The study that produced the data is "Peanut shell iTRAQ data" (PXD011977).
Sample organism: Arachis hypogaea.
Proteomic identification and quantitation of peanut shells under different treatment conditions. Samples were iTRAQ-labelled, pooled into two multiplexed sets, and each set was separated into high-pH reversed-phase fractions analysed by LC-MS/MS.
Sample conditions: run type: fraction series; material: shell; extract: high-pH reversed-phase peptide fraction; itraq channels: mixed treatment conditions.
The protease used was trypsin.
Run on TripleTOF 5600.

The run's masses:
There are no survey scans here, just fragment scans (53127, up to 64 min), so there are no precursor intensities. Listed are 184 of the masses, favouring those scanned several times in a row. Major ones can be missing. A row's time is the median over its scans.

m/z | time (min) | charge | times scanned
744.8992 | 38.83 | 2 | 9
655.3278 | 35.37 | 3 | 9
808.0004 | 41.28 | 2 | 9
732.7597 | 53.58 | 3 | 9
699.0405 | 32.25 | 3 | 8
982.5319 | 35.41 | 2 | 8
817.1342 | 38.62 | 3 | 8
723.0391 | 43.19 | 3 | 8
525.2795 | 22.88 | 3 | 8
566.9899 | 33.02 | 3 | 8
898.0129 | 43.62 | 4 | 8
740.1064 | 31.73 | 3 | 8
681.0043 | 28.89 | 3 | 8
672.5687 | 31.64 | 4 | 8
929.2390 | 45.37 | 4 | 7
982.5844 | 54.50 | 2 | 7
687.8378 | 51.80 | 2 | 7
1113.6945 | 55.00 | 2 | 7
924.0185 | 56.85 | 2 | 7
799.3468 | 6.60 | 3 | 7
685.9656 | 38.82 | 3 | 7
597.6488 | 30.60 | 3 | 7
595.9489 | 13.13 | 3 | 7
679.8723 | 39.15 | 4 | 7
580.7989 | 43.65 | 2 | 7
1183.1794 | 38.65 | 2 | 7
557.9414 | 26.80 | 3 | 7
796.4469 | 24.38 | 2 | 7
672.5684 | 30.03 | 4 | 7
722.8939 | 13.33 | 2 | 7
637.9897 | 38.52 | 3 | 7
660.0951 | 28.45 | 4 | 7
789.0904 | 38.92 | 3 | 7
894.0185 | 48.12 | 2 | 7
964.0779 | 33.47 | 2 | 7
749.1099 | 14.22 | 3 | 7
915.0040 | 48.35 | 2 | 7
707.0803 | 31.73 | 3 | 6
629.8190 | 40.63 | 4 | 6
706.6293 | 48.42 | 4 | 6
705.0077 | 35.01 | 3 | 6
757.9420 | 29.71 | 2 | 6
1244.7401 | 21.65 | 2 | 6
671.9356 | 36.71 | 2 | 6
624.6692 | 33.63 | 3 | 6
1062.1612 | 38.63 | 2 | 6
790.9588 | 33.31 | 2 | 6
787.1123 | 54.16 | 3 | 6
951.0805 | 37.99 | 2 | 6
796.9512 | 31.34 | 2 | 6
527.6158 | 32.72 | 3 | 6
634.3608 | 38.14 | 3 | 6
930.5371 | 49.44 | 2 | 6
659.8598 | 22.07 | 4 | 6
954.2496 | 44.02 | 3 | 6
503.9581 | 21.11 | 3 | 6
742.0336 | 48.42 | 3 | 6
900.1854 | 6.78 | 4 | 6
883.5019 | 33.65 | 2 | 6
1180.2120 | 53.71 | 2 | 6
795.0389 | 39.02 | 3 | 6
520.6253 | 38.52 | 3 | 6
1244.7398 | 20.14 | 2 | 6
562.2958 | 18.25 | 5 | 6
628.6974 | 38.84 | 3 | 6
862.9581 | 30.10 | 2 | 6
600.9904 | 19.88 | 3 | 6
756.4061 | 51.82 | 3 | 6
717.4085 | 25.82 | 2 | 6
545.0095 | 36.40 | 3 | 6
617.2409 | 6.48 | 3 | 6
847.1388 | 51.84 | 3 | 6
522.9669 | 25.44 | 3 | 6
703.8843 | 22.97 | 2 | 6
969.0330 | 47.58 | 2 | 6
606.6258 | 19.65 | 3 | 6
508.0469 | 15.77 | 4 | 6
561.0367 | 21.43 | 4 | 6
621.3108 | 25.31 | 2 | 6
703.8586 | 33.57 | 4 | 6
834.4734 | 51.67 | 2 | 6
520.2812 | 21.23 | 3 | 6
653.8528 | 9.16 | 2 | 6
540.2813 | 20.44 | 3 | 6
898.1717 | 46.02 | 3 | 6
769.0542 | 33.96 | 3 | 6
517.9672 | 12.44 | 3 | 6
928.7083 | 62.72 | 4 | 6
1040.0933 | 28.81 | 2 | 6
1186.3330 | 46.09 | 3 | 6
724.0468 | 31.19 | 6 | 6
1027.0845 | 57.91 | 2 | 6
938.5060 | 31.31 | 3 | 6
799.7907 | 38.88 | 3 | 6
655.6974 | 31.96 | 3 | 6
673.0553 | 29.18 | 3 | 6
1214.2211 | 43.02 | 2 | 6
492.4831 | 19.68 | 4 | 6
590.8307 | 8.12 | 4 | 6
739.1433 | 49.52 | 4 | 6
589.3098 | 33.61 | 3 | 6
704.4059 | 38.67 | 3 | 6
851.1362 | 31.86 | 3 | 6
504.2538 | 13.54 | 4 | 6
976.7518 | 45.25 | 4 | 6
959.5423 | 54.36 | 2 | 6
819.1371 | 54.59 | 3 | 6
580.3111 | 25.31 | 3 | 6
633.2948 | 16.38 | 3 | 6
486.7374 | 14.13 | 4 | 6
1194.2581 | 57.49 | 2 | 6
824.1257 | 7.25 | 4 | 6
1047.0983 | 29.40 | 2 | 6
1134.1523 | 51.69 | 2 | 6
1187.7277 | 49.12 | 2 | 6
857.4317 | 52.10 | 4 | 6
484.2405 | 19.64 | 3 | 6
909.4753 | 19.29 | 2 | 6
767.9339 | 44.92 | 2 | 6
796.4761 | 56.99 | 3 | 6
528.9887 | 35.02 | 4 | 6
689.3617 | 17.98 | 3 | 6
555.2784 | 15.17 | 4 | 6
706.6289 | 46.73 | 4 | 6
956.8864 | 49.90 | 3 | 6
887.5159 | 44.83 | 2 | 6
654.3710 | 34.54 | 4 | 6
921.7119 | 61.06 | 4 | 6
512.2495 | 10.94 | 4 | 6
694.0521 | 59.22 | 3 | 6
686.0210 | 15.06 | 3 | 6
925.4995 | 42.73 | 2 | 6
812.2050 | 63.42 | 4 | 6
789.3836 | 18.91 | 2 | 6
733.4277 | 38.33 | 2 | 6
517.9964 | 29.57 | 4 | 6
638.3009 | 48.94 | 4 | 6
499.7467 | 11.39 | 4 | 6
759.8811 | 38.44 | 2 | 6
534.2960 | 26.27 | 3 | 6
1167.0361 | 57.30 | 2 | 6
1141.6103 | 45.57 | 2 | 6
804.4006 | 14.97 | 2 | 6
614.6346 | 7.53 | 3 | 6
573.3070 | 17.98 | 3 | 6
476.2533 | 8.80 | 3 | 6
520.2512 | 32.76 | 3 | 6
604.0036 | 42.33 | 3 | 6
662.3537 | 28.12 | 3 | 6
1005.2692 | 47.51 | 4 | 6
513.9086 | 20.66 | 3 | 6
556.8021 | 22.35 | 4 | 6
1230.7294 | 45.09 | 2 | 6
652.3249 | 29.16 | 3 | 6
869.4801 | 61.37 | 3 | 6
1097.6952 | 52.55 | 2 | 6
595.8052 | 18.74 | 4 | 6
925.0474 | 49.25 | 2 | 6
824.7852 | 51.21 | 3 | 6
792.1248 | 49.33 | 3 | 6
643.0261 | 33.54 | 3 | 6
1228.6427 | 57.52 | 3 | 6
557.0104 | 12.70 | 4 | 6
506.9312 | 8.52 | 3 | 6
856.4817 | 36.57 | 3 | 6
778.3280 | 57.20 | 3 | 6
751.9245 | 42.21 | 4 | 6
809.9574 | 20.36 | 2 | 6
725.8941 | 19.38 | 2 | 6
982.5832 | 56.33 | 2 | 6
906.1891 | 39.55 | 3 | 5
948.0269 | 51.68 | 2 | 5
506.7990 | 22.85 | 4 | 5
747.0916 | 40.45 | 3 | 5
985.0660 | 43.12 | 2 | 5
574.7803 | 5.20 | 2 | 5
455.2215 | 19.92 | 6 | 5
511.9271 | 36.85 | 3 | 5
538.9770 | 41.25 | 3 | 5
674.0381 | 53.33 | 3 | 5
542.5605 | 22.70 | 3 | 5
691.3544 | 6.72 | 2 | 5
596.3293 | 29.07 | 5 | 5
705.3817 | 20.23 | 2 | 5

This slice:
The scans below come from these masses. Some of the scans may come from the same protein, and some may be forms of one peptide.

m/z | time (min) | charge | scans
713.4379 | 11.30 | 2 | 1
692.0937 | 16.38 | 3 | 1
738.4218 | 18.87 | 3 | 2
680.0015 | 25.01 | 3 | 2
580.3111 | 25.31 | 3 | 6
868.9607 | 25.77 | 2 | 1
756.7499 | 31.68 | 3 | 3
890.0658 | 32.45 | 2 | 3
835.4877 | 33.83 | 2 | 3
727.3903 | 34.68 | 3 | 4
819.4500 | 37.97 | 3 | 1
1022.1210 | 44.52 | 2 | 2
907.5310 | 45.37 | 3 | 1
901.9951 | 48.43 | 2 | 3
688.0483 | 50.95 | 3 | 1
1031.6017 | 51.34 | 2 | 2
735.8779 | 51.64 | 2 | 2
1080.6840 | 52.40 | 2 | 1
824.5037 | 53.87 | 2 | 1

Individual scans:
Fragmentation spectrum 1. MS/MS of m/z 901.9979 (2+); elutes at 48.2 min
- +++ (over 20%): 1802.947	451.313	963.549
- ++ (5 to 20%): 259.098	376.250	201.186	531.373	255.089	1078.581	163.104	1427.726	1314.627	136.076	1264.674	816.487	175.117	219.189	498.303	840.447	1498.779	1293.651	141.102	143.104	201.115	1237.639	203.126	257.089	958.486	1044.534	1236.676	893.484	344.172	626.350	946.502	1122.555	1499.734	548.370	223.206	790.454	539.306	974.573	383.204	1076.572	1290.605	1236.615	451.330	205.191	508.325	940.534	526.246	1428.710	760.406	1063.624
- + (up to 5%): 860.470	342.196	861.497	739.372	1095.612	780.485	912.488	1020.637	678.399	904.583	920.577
Peak annotations:
m/z 136.076: immonium Y
m/z 175.117: y1
m/z 376.250: b1
m/z 498.303: y4-NH3
m/z 539.306: b2
m/z 626.350: b3
m/z 816.487: y7
m/z 840.447: b5
m/z 893.484: precursor-NH3++
m/z 946.502: y8-NH3
m/z 963.549: y8
m/z 1044.534: b7
m/z 1078.581: y9
m/z 1264.674: y11
m/z 1427.726: y12
m/z 1498.779: b11-NH3
Putative IDs:
* [iTRAQ8plex]-AYSVDFGPFNILR 99%
From: Ubiquinone biosynthesis monooxygenase COQ6, mitochondrial (COQ6, A0A444ZNL2)

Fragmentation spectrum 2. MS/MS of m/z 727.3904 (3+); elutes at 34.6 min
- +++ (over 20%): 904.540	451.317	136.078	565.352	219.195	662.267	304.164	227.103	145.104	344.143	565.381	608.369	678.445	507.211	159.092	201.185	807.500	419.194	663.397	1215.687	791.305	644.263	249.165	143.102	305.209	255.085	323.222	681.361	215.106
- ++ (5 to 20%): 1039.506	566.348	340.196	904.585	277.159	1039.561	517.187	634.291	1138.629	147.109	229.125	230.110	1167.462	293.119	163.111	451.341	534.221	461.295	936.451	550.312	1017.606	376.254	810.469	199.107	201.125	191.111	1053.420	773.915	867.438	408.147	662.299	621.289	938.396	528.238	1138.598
Peak annotations:
m/z 136.078: immonium Y
m/z 215.106: b2
m/z 344.143: b3
m/z 451.317: y1
m/z 507.211: b4
m/z 565.352: y2
m/z 566.348: y7++
m/z 678.445: y3
m/z 807.500: y4
m/z 904.540: y5
m/z 1017.606: y6
Putative IDs:
* VDEYITQSLNLPEINK[iTRAQ8plex] 99%
From: S-(hydroxymethyl)glutathione dehydrogenase (Ahy_B02g058895, A0A445AFM7)

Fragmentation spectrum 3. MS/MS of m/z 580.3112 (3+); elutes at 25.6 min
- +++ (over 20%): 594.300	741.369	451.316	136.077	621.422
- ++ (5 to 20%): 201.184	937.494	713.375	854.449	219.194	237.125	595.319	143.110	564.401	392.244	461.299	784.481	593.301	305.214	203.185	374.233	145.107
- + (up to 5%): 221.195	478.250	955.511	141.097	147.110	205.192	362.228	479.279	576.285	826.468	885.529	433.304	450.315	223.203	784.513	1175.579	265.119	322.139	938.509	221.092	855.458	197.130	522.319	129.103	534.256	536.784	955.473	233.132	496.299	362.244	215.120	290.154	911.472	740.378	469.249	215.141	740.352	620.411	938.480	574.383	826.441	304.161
Peak annotations: no ion series assigned
Putative IDs: unidentified

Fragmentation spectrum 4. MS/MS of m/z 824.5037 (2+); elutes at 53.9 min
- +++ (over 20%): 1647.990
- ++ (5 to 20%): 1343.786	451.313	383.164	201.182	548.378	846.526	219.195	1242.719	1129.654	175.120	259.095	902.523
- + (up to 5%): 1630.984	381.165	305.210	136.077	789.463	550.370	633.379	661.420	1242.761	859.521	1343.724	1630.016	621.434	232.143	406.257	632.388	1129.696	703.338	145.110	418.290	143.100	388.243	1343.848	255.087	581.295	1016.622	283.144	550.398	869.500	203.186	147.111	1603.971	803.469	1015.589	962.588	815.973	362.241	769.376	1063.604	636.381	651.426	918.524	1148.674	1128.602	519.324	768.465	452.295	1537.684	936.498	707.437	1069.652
Peak annotations:
m/z 175.120: y1
m/z 305.210: intact tag
m/z 406.257: b1
m/z 633.379: b3
m/z 815.973: precursor-NH3++
m/z 902.523: y8
m/z 1015.589: y9
m/z 1129.654: y10
m/z 1242.719: b9-NH3
m/z 1242.761: y11
m/z 1343.786: b10-NH3
m/z 1647.990: precursor
Putative IDs:
* [iTRAQ8plex]-TINLLSALETIR 90%
From: Golgin candidate 6 (Ahy_B05g074471, A0A444YYY1)

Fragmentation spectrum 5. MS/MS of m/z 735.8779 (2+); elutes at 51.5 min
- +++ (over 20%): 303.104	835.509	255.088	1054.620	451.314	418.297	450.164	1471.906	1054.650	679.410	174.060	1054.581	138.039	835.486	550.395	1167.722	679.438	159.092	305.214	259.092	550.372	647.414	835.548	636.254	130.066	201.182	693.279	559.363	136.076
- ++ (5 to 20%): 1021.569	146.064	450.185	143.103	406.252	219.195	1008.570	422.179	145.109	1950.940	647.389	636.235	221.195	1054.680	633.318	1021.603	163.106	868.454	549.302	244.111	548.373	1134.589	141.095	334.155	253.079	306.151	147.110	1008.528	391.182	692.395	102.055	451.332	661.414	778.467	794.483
Peak annotations:
m/z 102.055: immonium E
m/z 146.064: a1
m/z 159.092: immonium W
m/z 174.060: b1
m/z 303.104: b2
m/z 305.214: intact tag
m/z 391.182: internal FWG
m/z 422.179: a3
m/z 450.164: b3
m/z 451.314: y1
m/z 550.395: y2
m/z 636.254: b4
m/z 661.414: y3-H2O
m/z 679.438: y3
m/z 693.279: b5
m/z 835.509: y5
m/z 1021.603: y6
Putative IDs:
* [Acetyl]-MEFWGVEVK[iTRAQ8plex] 99%
From: Nucleoplasmin-like domain-containing protein (Ahy_B03g068619, A0A445AA95)

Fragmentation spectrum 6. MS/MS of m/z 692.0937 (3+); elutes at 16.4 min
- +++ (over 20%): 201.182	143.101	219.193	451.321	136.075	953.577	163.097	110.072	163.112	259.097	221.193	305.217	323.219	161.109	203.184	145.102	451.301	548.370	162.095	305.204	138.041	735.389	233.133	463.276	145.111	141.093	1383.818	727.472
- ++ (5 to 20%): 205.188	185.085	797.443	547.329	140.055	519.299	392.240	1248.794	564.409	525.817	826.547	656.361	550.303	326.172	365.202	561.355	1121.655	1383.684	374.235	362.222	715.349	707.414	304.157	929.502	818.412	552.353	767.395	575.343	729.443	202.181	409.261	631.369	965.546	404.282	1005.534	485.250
Peak annotations:
m/z 136.075: immonium Y
m/z 305.217: intact tag
m/z 392.240: b1
m/z 451.321: y1
m/z 525.817: b4++
m/z 561.355: y7++
m/z 564.409: y2
m/z 727.472: y3
m/z 826.547: y4
m/z 953.577: b3
m/z 1248.794: b6
Putative IDs:
* [iTRAQ8plex]-SK[iTRAQ8plex]EPVVVYLK[iTRAQ8plex] 98%
From: Nucleoplasmin-like domain-containing protein (Ahy_B03g068619, A0A445AA95)

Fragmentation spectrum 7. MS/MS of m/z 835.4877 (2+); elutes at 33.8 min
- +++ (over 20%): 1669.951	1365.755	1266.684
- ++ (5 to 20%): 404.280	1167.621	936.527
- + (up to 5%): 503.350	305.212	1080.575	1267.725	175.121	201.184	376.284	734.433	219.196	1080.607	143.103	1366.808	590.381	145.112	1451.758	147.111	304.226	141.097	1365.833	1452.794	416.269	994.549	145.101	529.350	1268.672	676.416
Peak annotations:
m/z 175.121: y1
m/z 305.212: intact tag
m/z 376.284: a1
m/z 404.280: b1
m/z 416.269: y4
m/z 503.350: b2
m/z 529.350: y5
m/z 590.381: b3
m/z 676.416: y6
m/z 734.433: b5
m/z 936.527: y8
m/z 994.549: b7
m/z 1080.575: y10
m/z 1167.621: y11
m/z 1266.684: y12
m/z 1669.951: precursor
Putative IDs:
* [iTRAQ8plex]-VVSGSPYFLGAIR 99%
From: Uncharacterized protein (Ahy_A05g023777, A0A445D4P0)

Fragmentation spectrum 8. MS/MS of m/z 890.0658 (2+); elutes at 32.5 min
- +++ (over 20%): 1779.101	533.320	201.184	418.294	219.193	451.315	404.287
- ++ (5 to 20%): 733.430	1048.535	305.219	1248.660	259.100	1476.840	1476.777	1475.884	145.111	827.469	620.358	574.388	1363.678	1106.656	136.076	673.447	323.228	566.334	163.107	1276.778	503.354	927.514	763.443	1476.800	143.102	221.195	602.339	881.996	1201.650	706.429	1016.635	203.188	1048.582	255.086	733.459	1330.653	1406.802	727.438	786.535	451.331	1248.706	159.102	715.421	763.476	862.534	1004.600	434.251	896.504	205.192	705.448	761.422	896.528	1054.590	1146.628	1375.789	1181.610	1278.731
Peak annotations:
m/z 404.287: b1
m/z 451.315: y1
m/z 503.354: b2
m/z 574.388: b3
m/z 673.447: b4
m/z 706.429: y4
m/z 763.476: y5
m/z 786.535: b5
m/z 862.534: y6
m/z 1016.635: b7
m/z 1106.656: y8
m/z 1276.778: y10
m/z 1779.101: precursor
Putative IDs:
* [iTRAQ8plex]-VVAVIMVGGPTK[iTRAQ8plex] 99%
From: Uncharacterized protein (Ahy_B05g076064, A0A444Z2V2)

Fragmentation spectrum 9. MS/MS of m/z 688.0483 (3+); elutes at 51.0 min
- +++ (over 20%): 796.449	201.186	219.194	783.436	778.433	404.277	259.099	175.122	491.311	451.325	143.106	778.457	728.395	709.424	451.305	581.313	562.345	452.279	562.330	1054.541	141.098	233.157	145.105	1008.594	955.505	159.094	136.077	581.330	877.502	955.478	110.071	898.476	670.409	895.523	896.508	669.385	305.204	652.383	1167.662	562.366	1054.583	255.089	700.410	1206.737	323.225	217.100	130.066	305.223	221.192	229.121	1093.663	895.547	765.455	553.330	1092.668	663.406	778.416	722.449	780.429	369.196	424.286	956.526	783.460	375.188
Peak annotations:
m/z 175.122: y1
m/z 404.277: b1
m/z 491.311: b2
m/z 562.345: b3
m/z 652.383: y6-NH3
m/z 709.424: b4
m/z 778.433: b5-H2O
m/z 783.436: y7
m/z 796.449: b5
m/z 877.502: b6-H2O
m/z 895.523: b6
m/z 898.476: y8
m/z 955.505: y9
m/z 1008.594: b7
m/z 1054.583: y10
m/z 1167.662: y11
Putative IDs:
* [iTRAQ8plex]-VSAFSVLVGDNPVANLR 99%
From: CCAAT/enhancer-binding protein zeta (DS421_19g648130, A0A6B9V9F3)

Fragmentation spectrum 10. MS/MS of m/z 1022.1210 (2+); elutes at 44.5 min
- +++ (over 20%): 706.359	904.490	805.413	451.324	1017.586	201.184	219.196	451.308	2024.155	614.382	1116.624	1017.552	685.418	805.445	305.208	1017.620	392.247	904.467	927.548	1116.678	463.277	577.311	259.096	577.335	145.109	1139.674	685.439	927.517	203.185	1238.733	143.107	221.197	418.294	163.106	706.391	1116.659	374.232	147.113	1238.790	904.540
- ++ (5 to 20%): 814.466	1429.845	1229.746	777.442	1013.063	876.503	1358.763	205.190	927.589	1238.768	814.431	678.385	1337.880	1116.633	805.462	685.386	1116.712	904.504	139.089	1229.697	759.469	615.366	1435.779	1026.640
Peak annotations:
m/z 392.247: b1
m/z 451.324: y1
m/z 463.277: b2
m/z 577.335: b3
m/z 614.382: y2
m/z 685.418: y3
m/z 706.359: b4
m/z 777.442: a5
m/z 805.445: b5
m/z 814.466: y4
m/z 904.504: b6
m/z 927.548: y5
m/z 1017.586: b7
m/z 1116.659: b8
m/z 1229.746: b9
m/z 1238.768: y8
m/z 1358.763: b10
m/z 1429.845: b11
Putative IDs:
* [iTRAQ8plex]-SANEVVLVIEAYK[iTRAQ8plex] 99%
From: DUF3700 domain-containing protein (Ahy_B01g055867, A0A445AXB7)

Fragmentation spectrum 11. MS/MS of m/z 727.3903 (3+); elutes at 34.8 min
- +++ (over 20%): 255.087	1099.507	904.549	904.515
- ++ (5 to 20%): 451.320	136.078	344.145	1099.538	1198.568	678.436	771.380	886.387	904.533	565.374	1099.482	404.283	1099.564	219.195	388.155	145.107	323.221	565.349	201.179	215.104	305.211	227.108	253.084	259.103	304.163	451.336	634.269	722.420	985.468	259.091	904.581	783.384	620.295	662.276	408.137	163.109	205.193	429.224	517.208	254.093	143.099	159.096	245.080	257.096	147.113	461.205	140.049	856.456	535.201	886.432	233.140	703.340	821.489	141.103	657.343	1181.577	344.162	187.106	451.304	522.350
Same precursor as scan 2 and at about the same time. Recurring here: scan 2's b2, b3, y1, y3 and y5.
Peak annotations:
m/z 136.078: immonium Y
m/z 187.106: a2
m/z 215.104: b2
m/z 305.211: intact tag
m/z 344.145: b3
m/z 451.320: y1
m/z 620.295: b5
m/z 678.436: y3
m/z 703.340: b6-H2O
m/z 904.533: y5
Putative IDs:
* VDEYITQSLNLPEINK[iTRAQ8plex] 75%
From: S-(hydroxymethyl)glutathione dehydrogenase (Ahy_B02g058895, A0A445AFM7), if the peptide is right

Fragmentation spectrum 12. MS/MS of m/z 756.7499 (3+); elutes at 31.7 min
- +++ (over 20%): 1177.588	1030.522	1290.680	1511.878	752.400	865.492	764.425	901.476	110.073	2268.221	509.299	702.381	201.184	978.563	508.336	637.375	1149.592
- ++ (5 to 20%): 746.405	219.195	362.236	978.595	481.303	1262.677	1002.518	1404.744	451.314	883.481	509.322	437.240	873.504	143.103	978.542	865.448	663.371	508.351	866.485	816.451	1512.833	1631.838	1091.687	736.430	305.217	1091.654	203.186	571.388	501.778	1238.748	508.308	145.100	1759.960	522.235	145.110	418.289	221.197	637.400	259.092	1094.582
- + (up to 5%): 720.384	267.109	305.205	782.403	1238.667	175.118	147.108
Peak annotations:
m/z 110.073: immonium H
m/z 267.109: internal HE
m/z 362.236: b1
m/z 451.314: y1
m/z 481.303: a2
m/z 508.336: y2
m/z 509.299: b2
m/z 637.375: y3
m/z 663.371: b4
m/z 702.381: b10++
m/z 736.430: a5
m/z 746.405: b5-H2O
m/z 752.400: y4
m/z 764.425: b5
m/z 816.451: b12++
m/z 865.492: y5
m/z 883.481: b6-H2O
m/z 901.476: b6
m/z 978.563: y6
m/z 1030.522: b7
m/z 1091.654: y7
m/z 1149.592: a8
m/z 1177.588: b8
m/z 1238.748: y8
m/z 1262.677: a9
m/z 1290.680: b9
m/z 1631.838: b12
m/z 1759.960: y13
m/z 2268.221: precursor
Putative IDs:
* [iTRAQ8plex]-GFPGTHEFLLLDEGK[iTRAQ8plex] 99%
From: Sedoheptulose-1,7-bisphosphatase, chloroplastic (Ahy_A07g032659, A0A445C7I8)

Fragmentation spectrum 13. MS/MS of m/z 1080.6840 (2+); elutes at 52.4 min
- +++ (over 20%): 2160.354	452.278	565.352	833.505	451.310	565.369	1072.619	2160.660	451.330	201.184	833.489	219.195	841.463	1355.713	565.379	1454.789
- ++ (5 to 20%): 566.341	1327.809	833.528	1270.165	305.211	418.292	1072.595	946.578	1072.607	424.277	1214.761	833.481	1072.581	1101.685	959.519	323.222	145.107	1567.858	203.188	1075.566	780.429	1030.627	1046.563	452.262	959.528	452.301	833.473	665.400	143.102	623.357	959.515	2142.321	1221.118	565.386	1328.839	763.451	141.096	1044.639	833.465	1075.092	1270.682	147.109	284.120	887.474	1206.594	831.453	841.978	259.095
Peak annotations:
m/z 305.211: intact tag
m/z 424.277: a1
m/z 451.310: y1
m/z 452.278: b1
m/z 565.369: b2
m/z 566.341: y2
m/z 623.357: y3
m/z 763.451: b4
m/z 833.505: y5
m/z 946.578: y6
m/z 1030.627: b7
m/z 1214.761: b9
m/z 1327.809: b10
Putative IDs:
* [iTRAQ8plex]-FLPTGPIALLPIGDK[iTRAQ8plex] 99%
From: Ubiquinone biosynthesis monooxygenase COQ6, mitochondrial (COQ6, A0A444ZNL2)

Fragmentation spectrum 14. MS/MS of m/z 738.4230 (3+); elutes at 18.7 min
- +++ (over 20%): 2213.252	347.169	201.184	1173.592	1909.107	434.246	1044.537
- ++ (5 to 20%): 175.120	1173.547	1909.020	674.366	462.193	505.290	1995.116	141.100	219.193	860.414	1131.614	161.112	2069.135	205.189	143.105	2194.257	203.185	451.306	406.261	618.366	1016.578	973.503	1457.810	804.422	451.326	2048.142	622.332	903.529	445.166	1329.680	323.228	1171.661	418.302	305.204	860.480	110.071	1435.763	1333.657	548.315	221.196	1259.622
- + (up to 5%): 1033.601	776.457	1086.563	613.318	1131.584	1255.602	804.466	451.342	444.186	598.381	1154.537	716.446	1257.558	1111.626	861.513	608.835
Peak annotations:
m/z 406.261: b1
m/z 434.246: y5-NH3++
m/z 451.326: y1
m/z 598.381: y2
m/z 608.835: b8++
m/z 622.332: b3
m/z 860.480: b5-NH3
m/z 1086.563: b7-NH3
m/z 1457.810: b10
m/z 2213.252: precursor
Putative IDs:
* [iTRAQ8plex]-TSEVRPELIQGTFK[iTRAQ8plex] 90%
From: DNA replication licensing factor MCM6 (Ahy_B04g070362, A0A444ZGG8)

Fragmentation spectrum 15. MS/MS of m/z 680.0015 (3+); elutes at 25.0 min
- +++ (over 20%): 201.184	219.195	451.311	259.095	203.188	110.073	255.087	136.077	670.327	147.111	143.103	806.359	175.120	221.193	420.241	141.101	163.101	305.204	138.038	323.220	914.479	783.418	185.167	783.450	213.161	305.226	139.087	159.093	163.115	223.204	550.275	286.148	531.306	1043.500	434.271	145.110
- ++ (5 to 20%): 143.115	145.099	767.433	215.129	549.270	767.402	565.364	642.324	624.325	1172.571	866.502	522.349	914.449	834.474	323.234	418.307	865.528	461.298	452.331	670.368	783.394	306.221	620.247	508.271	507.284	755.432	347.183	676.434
Peak annotations:
m/z 136.077: immonium Y
m/z 420.241: b1
m/z 451.311: y1
m/z 565.364: y2
m/z 670.327: b3
m/z 767.433: y4
m/z 783.418: b4
m/z 866.502: y5
m/z 914.449: b5
m/z 1043.500: b6
Putative IDs:
* [iTRAQ8plex]-DSYLMEEVDSNK[iTRAQ8plex] 90%
From: RNA polymerase II-associated protein (DS421_19g651050, A0A6B9V986)

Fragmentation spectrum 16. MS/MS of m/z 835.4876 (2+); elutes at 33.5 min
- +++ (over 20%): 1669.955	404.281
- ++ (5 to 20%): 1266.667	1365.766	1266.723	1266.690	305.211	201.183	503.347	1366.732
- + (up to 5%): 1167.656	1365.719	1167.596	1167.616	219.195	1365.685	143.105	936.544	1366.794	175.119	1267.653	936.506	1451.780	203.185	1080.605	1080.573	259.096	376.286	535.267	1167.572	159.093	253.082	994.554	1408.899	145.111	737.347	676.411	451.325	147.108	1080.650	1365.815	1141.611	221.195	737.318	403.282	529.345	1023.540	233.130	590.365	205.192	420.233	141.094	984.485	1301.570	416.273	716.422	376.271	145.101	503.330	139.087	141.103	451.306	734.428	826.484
Same precursor as scan 7 and at about the same time. Recurring here: scan 7's b7, y1, y5, y6, y8, y10, y11 and y12.
Peak annotations:
m/z 175.119: y1
m/z 305.211: intact tag
m/z 376.286: a1
m/z 404.281: b1
m/z 503.347: b2
m/z 529.345: y5
m/z 676.411: y6
m/z 716.422: b5-H2O
m/z 734.428: b5
m/z 826.484: precursor-H2O++
m/z 936.544: y8
m/z 994.554: b7
m/z 1080.573: y10
m/z 1141.611: b8
m/z 1167.616: y11
m/z 1266.690: y12
m/z 1669.955: precursor
Putative IDs:
* [iTRAQ8plex]-VVSGSPYFLGAIR 99%
From: Uncharacterized protein (Ahy_A05g023777, A0A445D4P0)

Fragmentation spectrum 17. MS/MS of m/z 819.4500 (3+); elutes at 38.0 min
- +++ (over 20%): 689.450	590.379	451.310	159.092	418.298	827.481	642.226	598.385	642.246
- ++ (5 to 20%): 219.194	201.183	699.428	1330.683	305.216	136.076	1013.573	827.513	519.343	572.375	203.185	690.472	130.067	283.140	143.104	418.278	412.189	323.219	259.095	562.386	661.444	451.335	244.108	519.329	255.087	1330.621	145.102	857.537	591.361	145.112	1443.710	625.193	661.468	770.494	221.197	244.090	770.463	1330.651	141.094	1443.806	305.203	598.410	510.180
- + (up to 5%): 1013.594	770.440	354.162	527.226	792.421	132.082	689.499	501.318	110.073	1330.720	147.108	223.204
Peak annotations:
m/z 159.092: immonium W
m/z 244.090: internal NE
m/z 244.108: internal WG
m/z 283.140: internal PAN
m/z 418.298: b1
m/z 451.310: y1
m/z 519.343: b2
m/z 562.386: a3
m/z 572.375: b3-H2O
m/z 590.379: b3
m/z 598.385: y2
m/z 689.450: b4
m/z 699.428: y3
m/z 770.463: y4
m/z 827.481: y5
m/z 857.537: b6
m/z 1013.573: y6
m/z 1330.683: b10
Putative IDs:
* [iTRAQ8plex]-ITAVPANEDDIWGATFK[iTRAQ8plex] 99%
From: DUF3700 domain-containing protein (Ahy_B01g055867, A0A445AXB7)

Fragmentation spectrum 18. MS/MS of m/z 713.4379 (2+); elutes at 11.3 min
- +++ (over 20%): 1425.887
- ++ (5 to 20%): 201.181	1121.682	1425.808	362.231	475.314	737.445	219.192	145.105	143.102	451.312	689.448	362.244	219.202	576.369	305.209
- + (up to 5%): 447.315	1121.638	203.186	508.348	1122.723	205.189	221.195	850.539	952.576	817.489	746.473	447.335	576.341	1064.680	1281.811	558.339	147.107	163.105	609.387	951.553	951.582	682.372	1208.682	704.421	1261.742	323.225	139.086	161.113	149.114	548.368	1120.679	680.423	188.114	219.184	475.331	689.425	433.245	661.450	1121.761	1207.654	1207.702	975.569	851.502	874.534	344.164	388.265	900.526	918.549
Peak annotations:
m/z 362.231: b1
m/z 447.315: a2
m/z 451.312: y1
m/z 475.314: b2
m/z 508.348: y2
m/z 548.368: a3
m/z 576.369: b3
m/z 609.387: y3
m/z 661.450: a4
m/z 680.423: y4
m/z 689.448: b4
m/z 737.445: y5
m/z 746.473: b5
m/z 850.539: y6
m/z 918.549: b7
m/z 951.582: y7
m/z 975.569: b8
m/z 1064.680: y8
m/z 1425.887: precursor
Putative IDs:
* [iTRAQ8plex]-GITLGATGK[iTRAQ8plex] 99%
From: Uncharacterized protein (Ahy_A05g023777, A0A445D4P0)

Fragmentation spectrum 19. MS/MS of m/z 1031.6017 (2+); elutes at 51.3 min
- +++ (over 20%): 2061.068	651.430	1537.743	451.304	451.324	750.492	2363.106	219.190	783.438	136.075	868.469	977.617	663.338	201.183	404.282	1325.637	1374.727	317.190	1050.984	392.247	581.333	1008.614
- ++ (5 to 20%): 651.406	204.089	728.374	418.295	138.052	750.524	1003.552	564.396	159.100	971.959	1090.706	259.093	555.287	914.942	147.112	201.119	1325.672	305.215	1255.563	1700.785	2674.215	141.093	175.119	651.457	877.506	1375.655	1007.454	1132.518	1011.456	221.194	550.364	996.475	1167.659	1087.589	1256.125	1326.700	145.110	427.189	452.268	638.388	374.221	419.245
The same neutral mass as scan 9, at another charge and at about the same time. Shared peaks include scan 9's b1, b7, y1, y7 and y11.
Peak annotations:
m/z 175.119: y1
m/z 305.215: intact tag
m/z 404.282: b1
m/z 783.438: y7
m/z 877.506: b6-H2O
m/z 1008.614: b7
m/z 1167.659: y11
Putative IDs:
* [iTRAQ8plex]-VSAFSVLVGDNPVANLR 90%
From: CCAAT/enhancer-binding protein zeta (DS421_19g648130, A0A6B9V9F3)

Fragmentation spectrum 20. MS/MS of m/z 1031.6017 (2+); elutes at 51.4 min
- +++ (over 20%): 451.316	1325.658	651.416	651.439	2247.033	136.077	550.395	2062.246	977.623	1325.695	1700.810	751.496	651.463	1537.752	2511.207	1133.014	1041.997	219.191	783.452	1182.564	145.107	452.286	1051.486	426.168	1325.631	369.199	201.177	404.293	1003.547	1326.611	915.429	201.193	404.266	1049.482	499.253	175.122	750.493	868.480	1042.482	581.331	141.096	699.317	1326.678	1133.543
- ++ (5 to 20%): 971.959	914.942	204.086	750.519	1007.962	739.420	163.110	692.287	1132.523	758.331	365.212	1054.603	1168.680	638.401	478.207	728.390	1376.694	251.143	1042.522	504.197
Peak annotations:
m/z 175.122: y1
m/z 783.452: y7
Putative IDs:
* [iTRAQ8plex]-VSAFSVLVGDNPVANLR 60%
* [iTRAQ8plex]-K[iTRAQ8plex]HANNTITSVNVR 10%
From: CCAAT/enhancer-binding protein zeta (DS421_19g648130, A0A6B9V9F3), if the peptide is right

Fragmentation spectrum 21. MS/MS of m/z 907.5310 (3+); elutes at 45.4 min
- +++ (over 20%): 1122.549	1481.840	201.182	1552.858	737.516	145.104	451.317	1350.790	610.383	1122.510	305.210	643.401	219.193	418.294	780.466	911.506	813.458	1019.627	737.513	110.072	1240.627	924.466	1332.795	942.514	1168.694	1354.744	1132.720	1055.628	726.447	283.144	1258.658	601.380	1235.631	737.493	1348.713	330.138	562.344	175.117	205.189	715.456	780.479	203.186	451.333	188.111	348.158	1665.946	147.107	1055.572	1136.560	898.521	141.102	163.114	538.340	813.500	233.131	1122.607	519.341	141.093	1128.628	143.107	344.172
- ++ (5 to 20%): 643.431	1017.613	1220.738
Peak annotations:
m/z 305.210: intact tag
m/z 451.317: y1
m/z 562.344: y2-NH3
m/z 601.380: b6-H2O++
m/z 610.383: b6++
m/z 726.447: y3
m/z 737.513: b1
m/z 942.514: y5
m/z 1019.627: b4
m/z 1132.720: b5
m/z 1168.694: y7
m/z 1332.795: b7-H2O
m/z 1350.790: b7
m/z 1481.840: b8
m/z 1552.858: b9
m/z 1665.946: b10
Putative IDs:
* [iTRAQ8plex]-K[iTRAQ8plex]PANISMMAILESFQK[iTRAQ8plex] 99%
From: Ubiquinone biosynthesis monooxygenase COQ6, mitochondrial (COQ6, A0A444ZNL2)
Probable second peptide in the scan: [iTRAQ8plex]-IGPAHMPYSLLLPTSDEGLTFR/3 at m/z 907.17, with y1 175.117, b4 643.401, b5 780.466, b6 911.506, b9 1258.658, y12 1348.713

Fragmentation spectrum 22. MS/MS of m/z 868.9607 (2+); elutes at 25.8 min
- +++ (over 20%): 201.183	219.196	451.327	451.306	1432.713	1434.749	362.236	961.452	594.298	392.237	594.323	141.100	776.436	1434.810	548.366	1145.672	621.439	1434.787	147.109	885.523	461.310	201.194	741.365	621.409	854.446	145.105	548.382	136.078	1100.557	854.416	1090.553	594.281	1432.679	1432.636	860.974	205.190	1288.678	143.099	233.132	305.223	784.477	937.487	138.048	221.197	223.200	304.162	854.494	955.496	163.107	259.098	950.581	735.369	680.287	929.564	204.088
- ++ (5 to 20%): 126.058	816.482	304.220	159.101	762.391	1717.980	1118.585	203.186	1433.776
Peak annotations:
m/z 304.162: y2
m/z 362.236: b1
m/z 461.310: b2
m/z 776.436: b5
m/z 961.452: y8
m/z 1090.553: b8
Putative IDs:
* [iTRAQ8plex]-GVLSDAENLTEER 90%
From: (+)-neomenthol dehydrogenase (Ahy_A02g009450, A0A445EH16)

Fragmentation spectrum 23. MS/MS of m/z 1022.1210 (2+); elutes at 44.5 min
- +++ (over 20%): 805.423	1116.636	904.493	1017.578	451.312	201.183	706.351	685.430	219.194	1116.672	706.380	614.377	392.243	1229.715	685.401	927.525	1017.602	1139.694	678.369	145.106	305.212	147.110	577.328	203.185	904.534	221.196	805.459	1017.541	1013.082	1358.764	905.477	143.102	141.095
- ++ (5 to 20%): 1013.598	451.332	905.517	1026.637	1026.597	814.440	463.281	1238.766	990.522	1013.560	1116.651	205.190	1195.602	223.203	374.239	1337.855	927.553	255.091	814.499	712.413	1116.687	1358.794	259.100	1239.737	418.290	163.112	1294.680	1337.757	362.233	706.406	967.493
The same precursor as scan 10 and at about the same time. The peaks in common include scan 10's b6, b7, b8, y1, y2, y3, y5 and y8.
Peak annotations:
m/z 305.212: intact tag
m/z 392.243: b1
m/z 451.312: y1
m/z 463.281: b2
m/z 577.328: b3
m/z 614.377: y2
m/z 678.369: a4
m/z 685.430: y3
m/z 706.380: b4
m/z 805.423: b5
m/z 904.493: b6
m/z 927.553: y5
m/z 1013.082: precursor-H2O++
m/z 1013.598: precursor-NH3++
m/z 1017.578: b7
m/z 1026.597: y6
m/z 1116.651: b8
m/z 1139.694: y7
m/z 1238.766: y8
m/z 1337.855: y9
m/z 1358.794: b10
Putative IDs:
* [iTRAQ8plex]-SANEVVLVIEAYK[iTRAQ8plex] 99%
From: DUF3700 domain-containing protein (Ahy_B01g055867, A0A445AXB7)

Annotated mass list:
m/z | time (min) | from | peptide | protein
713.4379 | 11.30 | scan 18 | [iTRAQ8plex]-GITLGATGK[iTRAQ8plex] | Uncharacterized protein (A0A445D4P0)
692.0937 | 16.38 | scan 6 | [iTRAQ8plex]-SK[iTRAQ8plex]EPVVVYLK[iTRAQ8plex] | Nucleoplasmin-like domain-containing protein (A0A445AA95)
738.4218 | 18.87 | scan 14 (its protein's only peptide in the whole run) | [iTRAQ8plex]-TSEVRPELIQGTFK[iTRAQ8plex] | DNA replication licensing factor MCM6 (A0A444ZGG8) (rests on one peptide)
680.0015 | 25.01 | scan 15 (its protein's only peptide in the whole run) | [iTRAQ8plex]-DSYLMEEVDSNK[iTRAQ8plex] | RNA polymerase II-associated protein (A0A6B9V986) (rests on one peptide)
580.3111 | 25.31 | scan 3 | unlabelled | -
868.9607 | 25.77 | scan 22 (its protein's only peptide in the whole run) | [iTRAQ8plex]-GVLSDAENLTEER | (+)-neomenthol dehydrogenase (A0A445EH16) (rests on one peptide)
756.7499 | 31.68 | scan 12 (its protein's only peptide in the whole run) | [iTRAQ8plex]-GFPGTHEFLLLDEGK[iTRAQ8plex] | Sedoheptulose-1,7-bisphosphatase, chloroplastic (A0A445C7I8) (rests on one peptide)
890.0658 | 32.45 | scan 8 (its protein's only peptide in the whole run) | [iTRAQ8plex]-VVAVIMVGGPTK[iTRAQ8plex] | Uncharacterized protein (A0A444Z2V2) (rests on one peptide)
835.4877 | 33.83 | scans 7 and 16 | [iTRAQ8plex]-VVSGSPYFLGAIR | Uncharacterized protein (A0A445D4P0)
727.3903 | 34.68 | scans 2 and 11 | VDEYITQSLNLPEINK[iTRAQ8plex] | S-(hydroxymethyl)glutathione dehydrogenase (A0A445AFM7)
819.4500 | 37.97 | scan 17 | [iTRAQ8plex]-ITAVPANEDDIWGATFK[iTRAQ8plex] | DUF3700 domain-containing protein (A0A445AXB7)
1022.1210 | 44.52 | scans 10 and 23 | [iTRAQ8plex]-SANEVVLVIEAYK[iTRAQ8plex] | DUF3700 domain-containing protein (A0A445AXB7)
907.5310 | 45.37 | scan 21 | [iTRAQ8plex]-K[iTRAQ8plex]PANISMMAILESFQK[iTRAQ8plex] | COQ6
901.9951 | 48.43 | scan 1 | [iTRAQ8plex]-AYSVDFGPFNILR | COQ6
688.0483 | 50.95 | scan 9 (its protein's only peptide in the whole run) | [iTRAQ8plex]-VSAFSVLVGDNPVANLR | CCAAT/enhancer-binding protein zeta (A0A6B9V9F3) (rests on one peptide)
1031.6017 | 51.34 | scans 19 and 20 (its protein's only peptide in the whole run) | [iTRAQ8plex]-VSAFSVLVGDNPVANLR | CCAAT/enhancer-binding protein zeta (A0A6B9V9F3) (rests on one peptide)
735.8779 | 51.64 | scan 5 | [Acetyl]-MEFWGVEVK[iTRAQ8plex] | Nucleoplasmin-like domain-containing protein (A0A445AA95)
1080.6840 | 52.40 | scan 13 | [iTRAQ8plex]-FLPTGPIALLPIGDK[iTRAQ8plex] | COQ6
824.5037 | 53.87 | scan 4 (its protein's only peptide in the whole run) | [iTRAQ8plex]-TINLLSALETIR | Golgin candidate 6 (A0A444YYY1) (rests on one peptide)

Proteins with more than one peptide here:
- Scans 1, 13 and 21: 3 peptides of Ubiquinone biosynthesis monooxygenase COQ6, mitochondrial (COQ6, A0A444ZNL2). These scans cover residues 284-298 and 451-479 of its 510 residues.
- Scans 5 and 6: 2 peptides of Nucleoplasmin-like domain-containing protein (Ahy_B03g068619, A0A445AA95). These scans cover residues 1-9 and 42-51 of its 260 residues.
- Scans 7, 16 and 18: 2 peptides of Uncharacterized protein (Ahy_A05g023777, A0A445D4P0). These scans cover residues 31-43 and 53-61 of its 214 residues.
- Scans 10, 17 and 23: 2 peptides of DUF3700 domain-containing protein (Ahy_B01g055867, A0A445AXB7). These scans cover residues 99-111 and 209-225 of its 236 residues.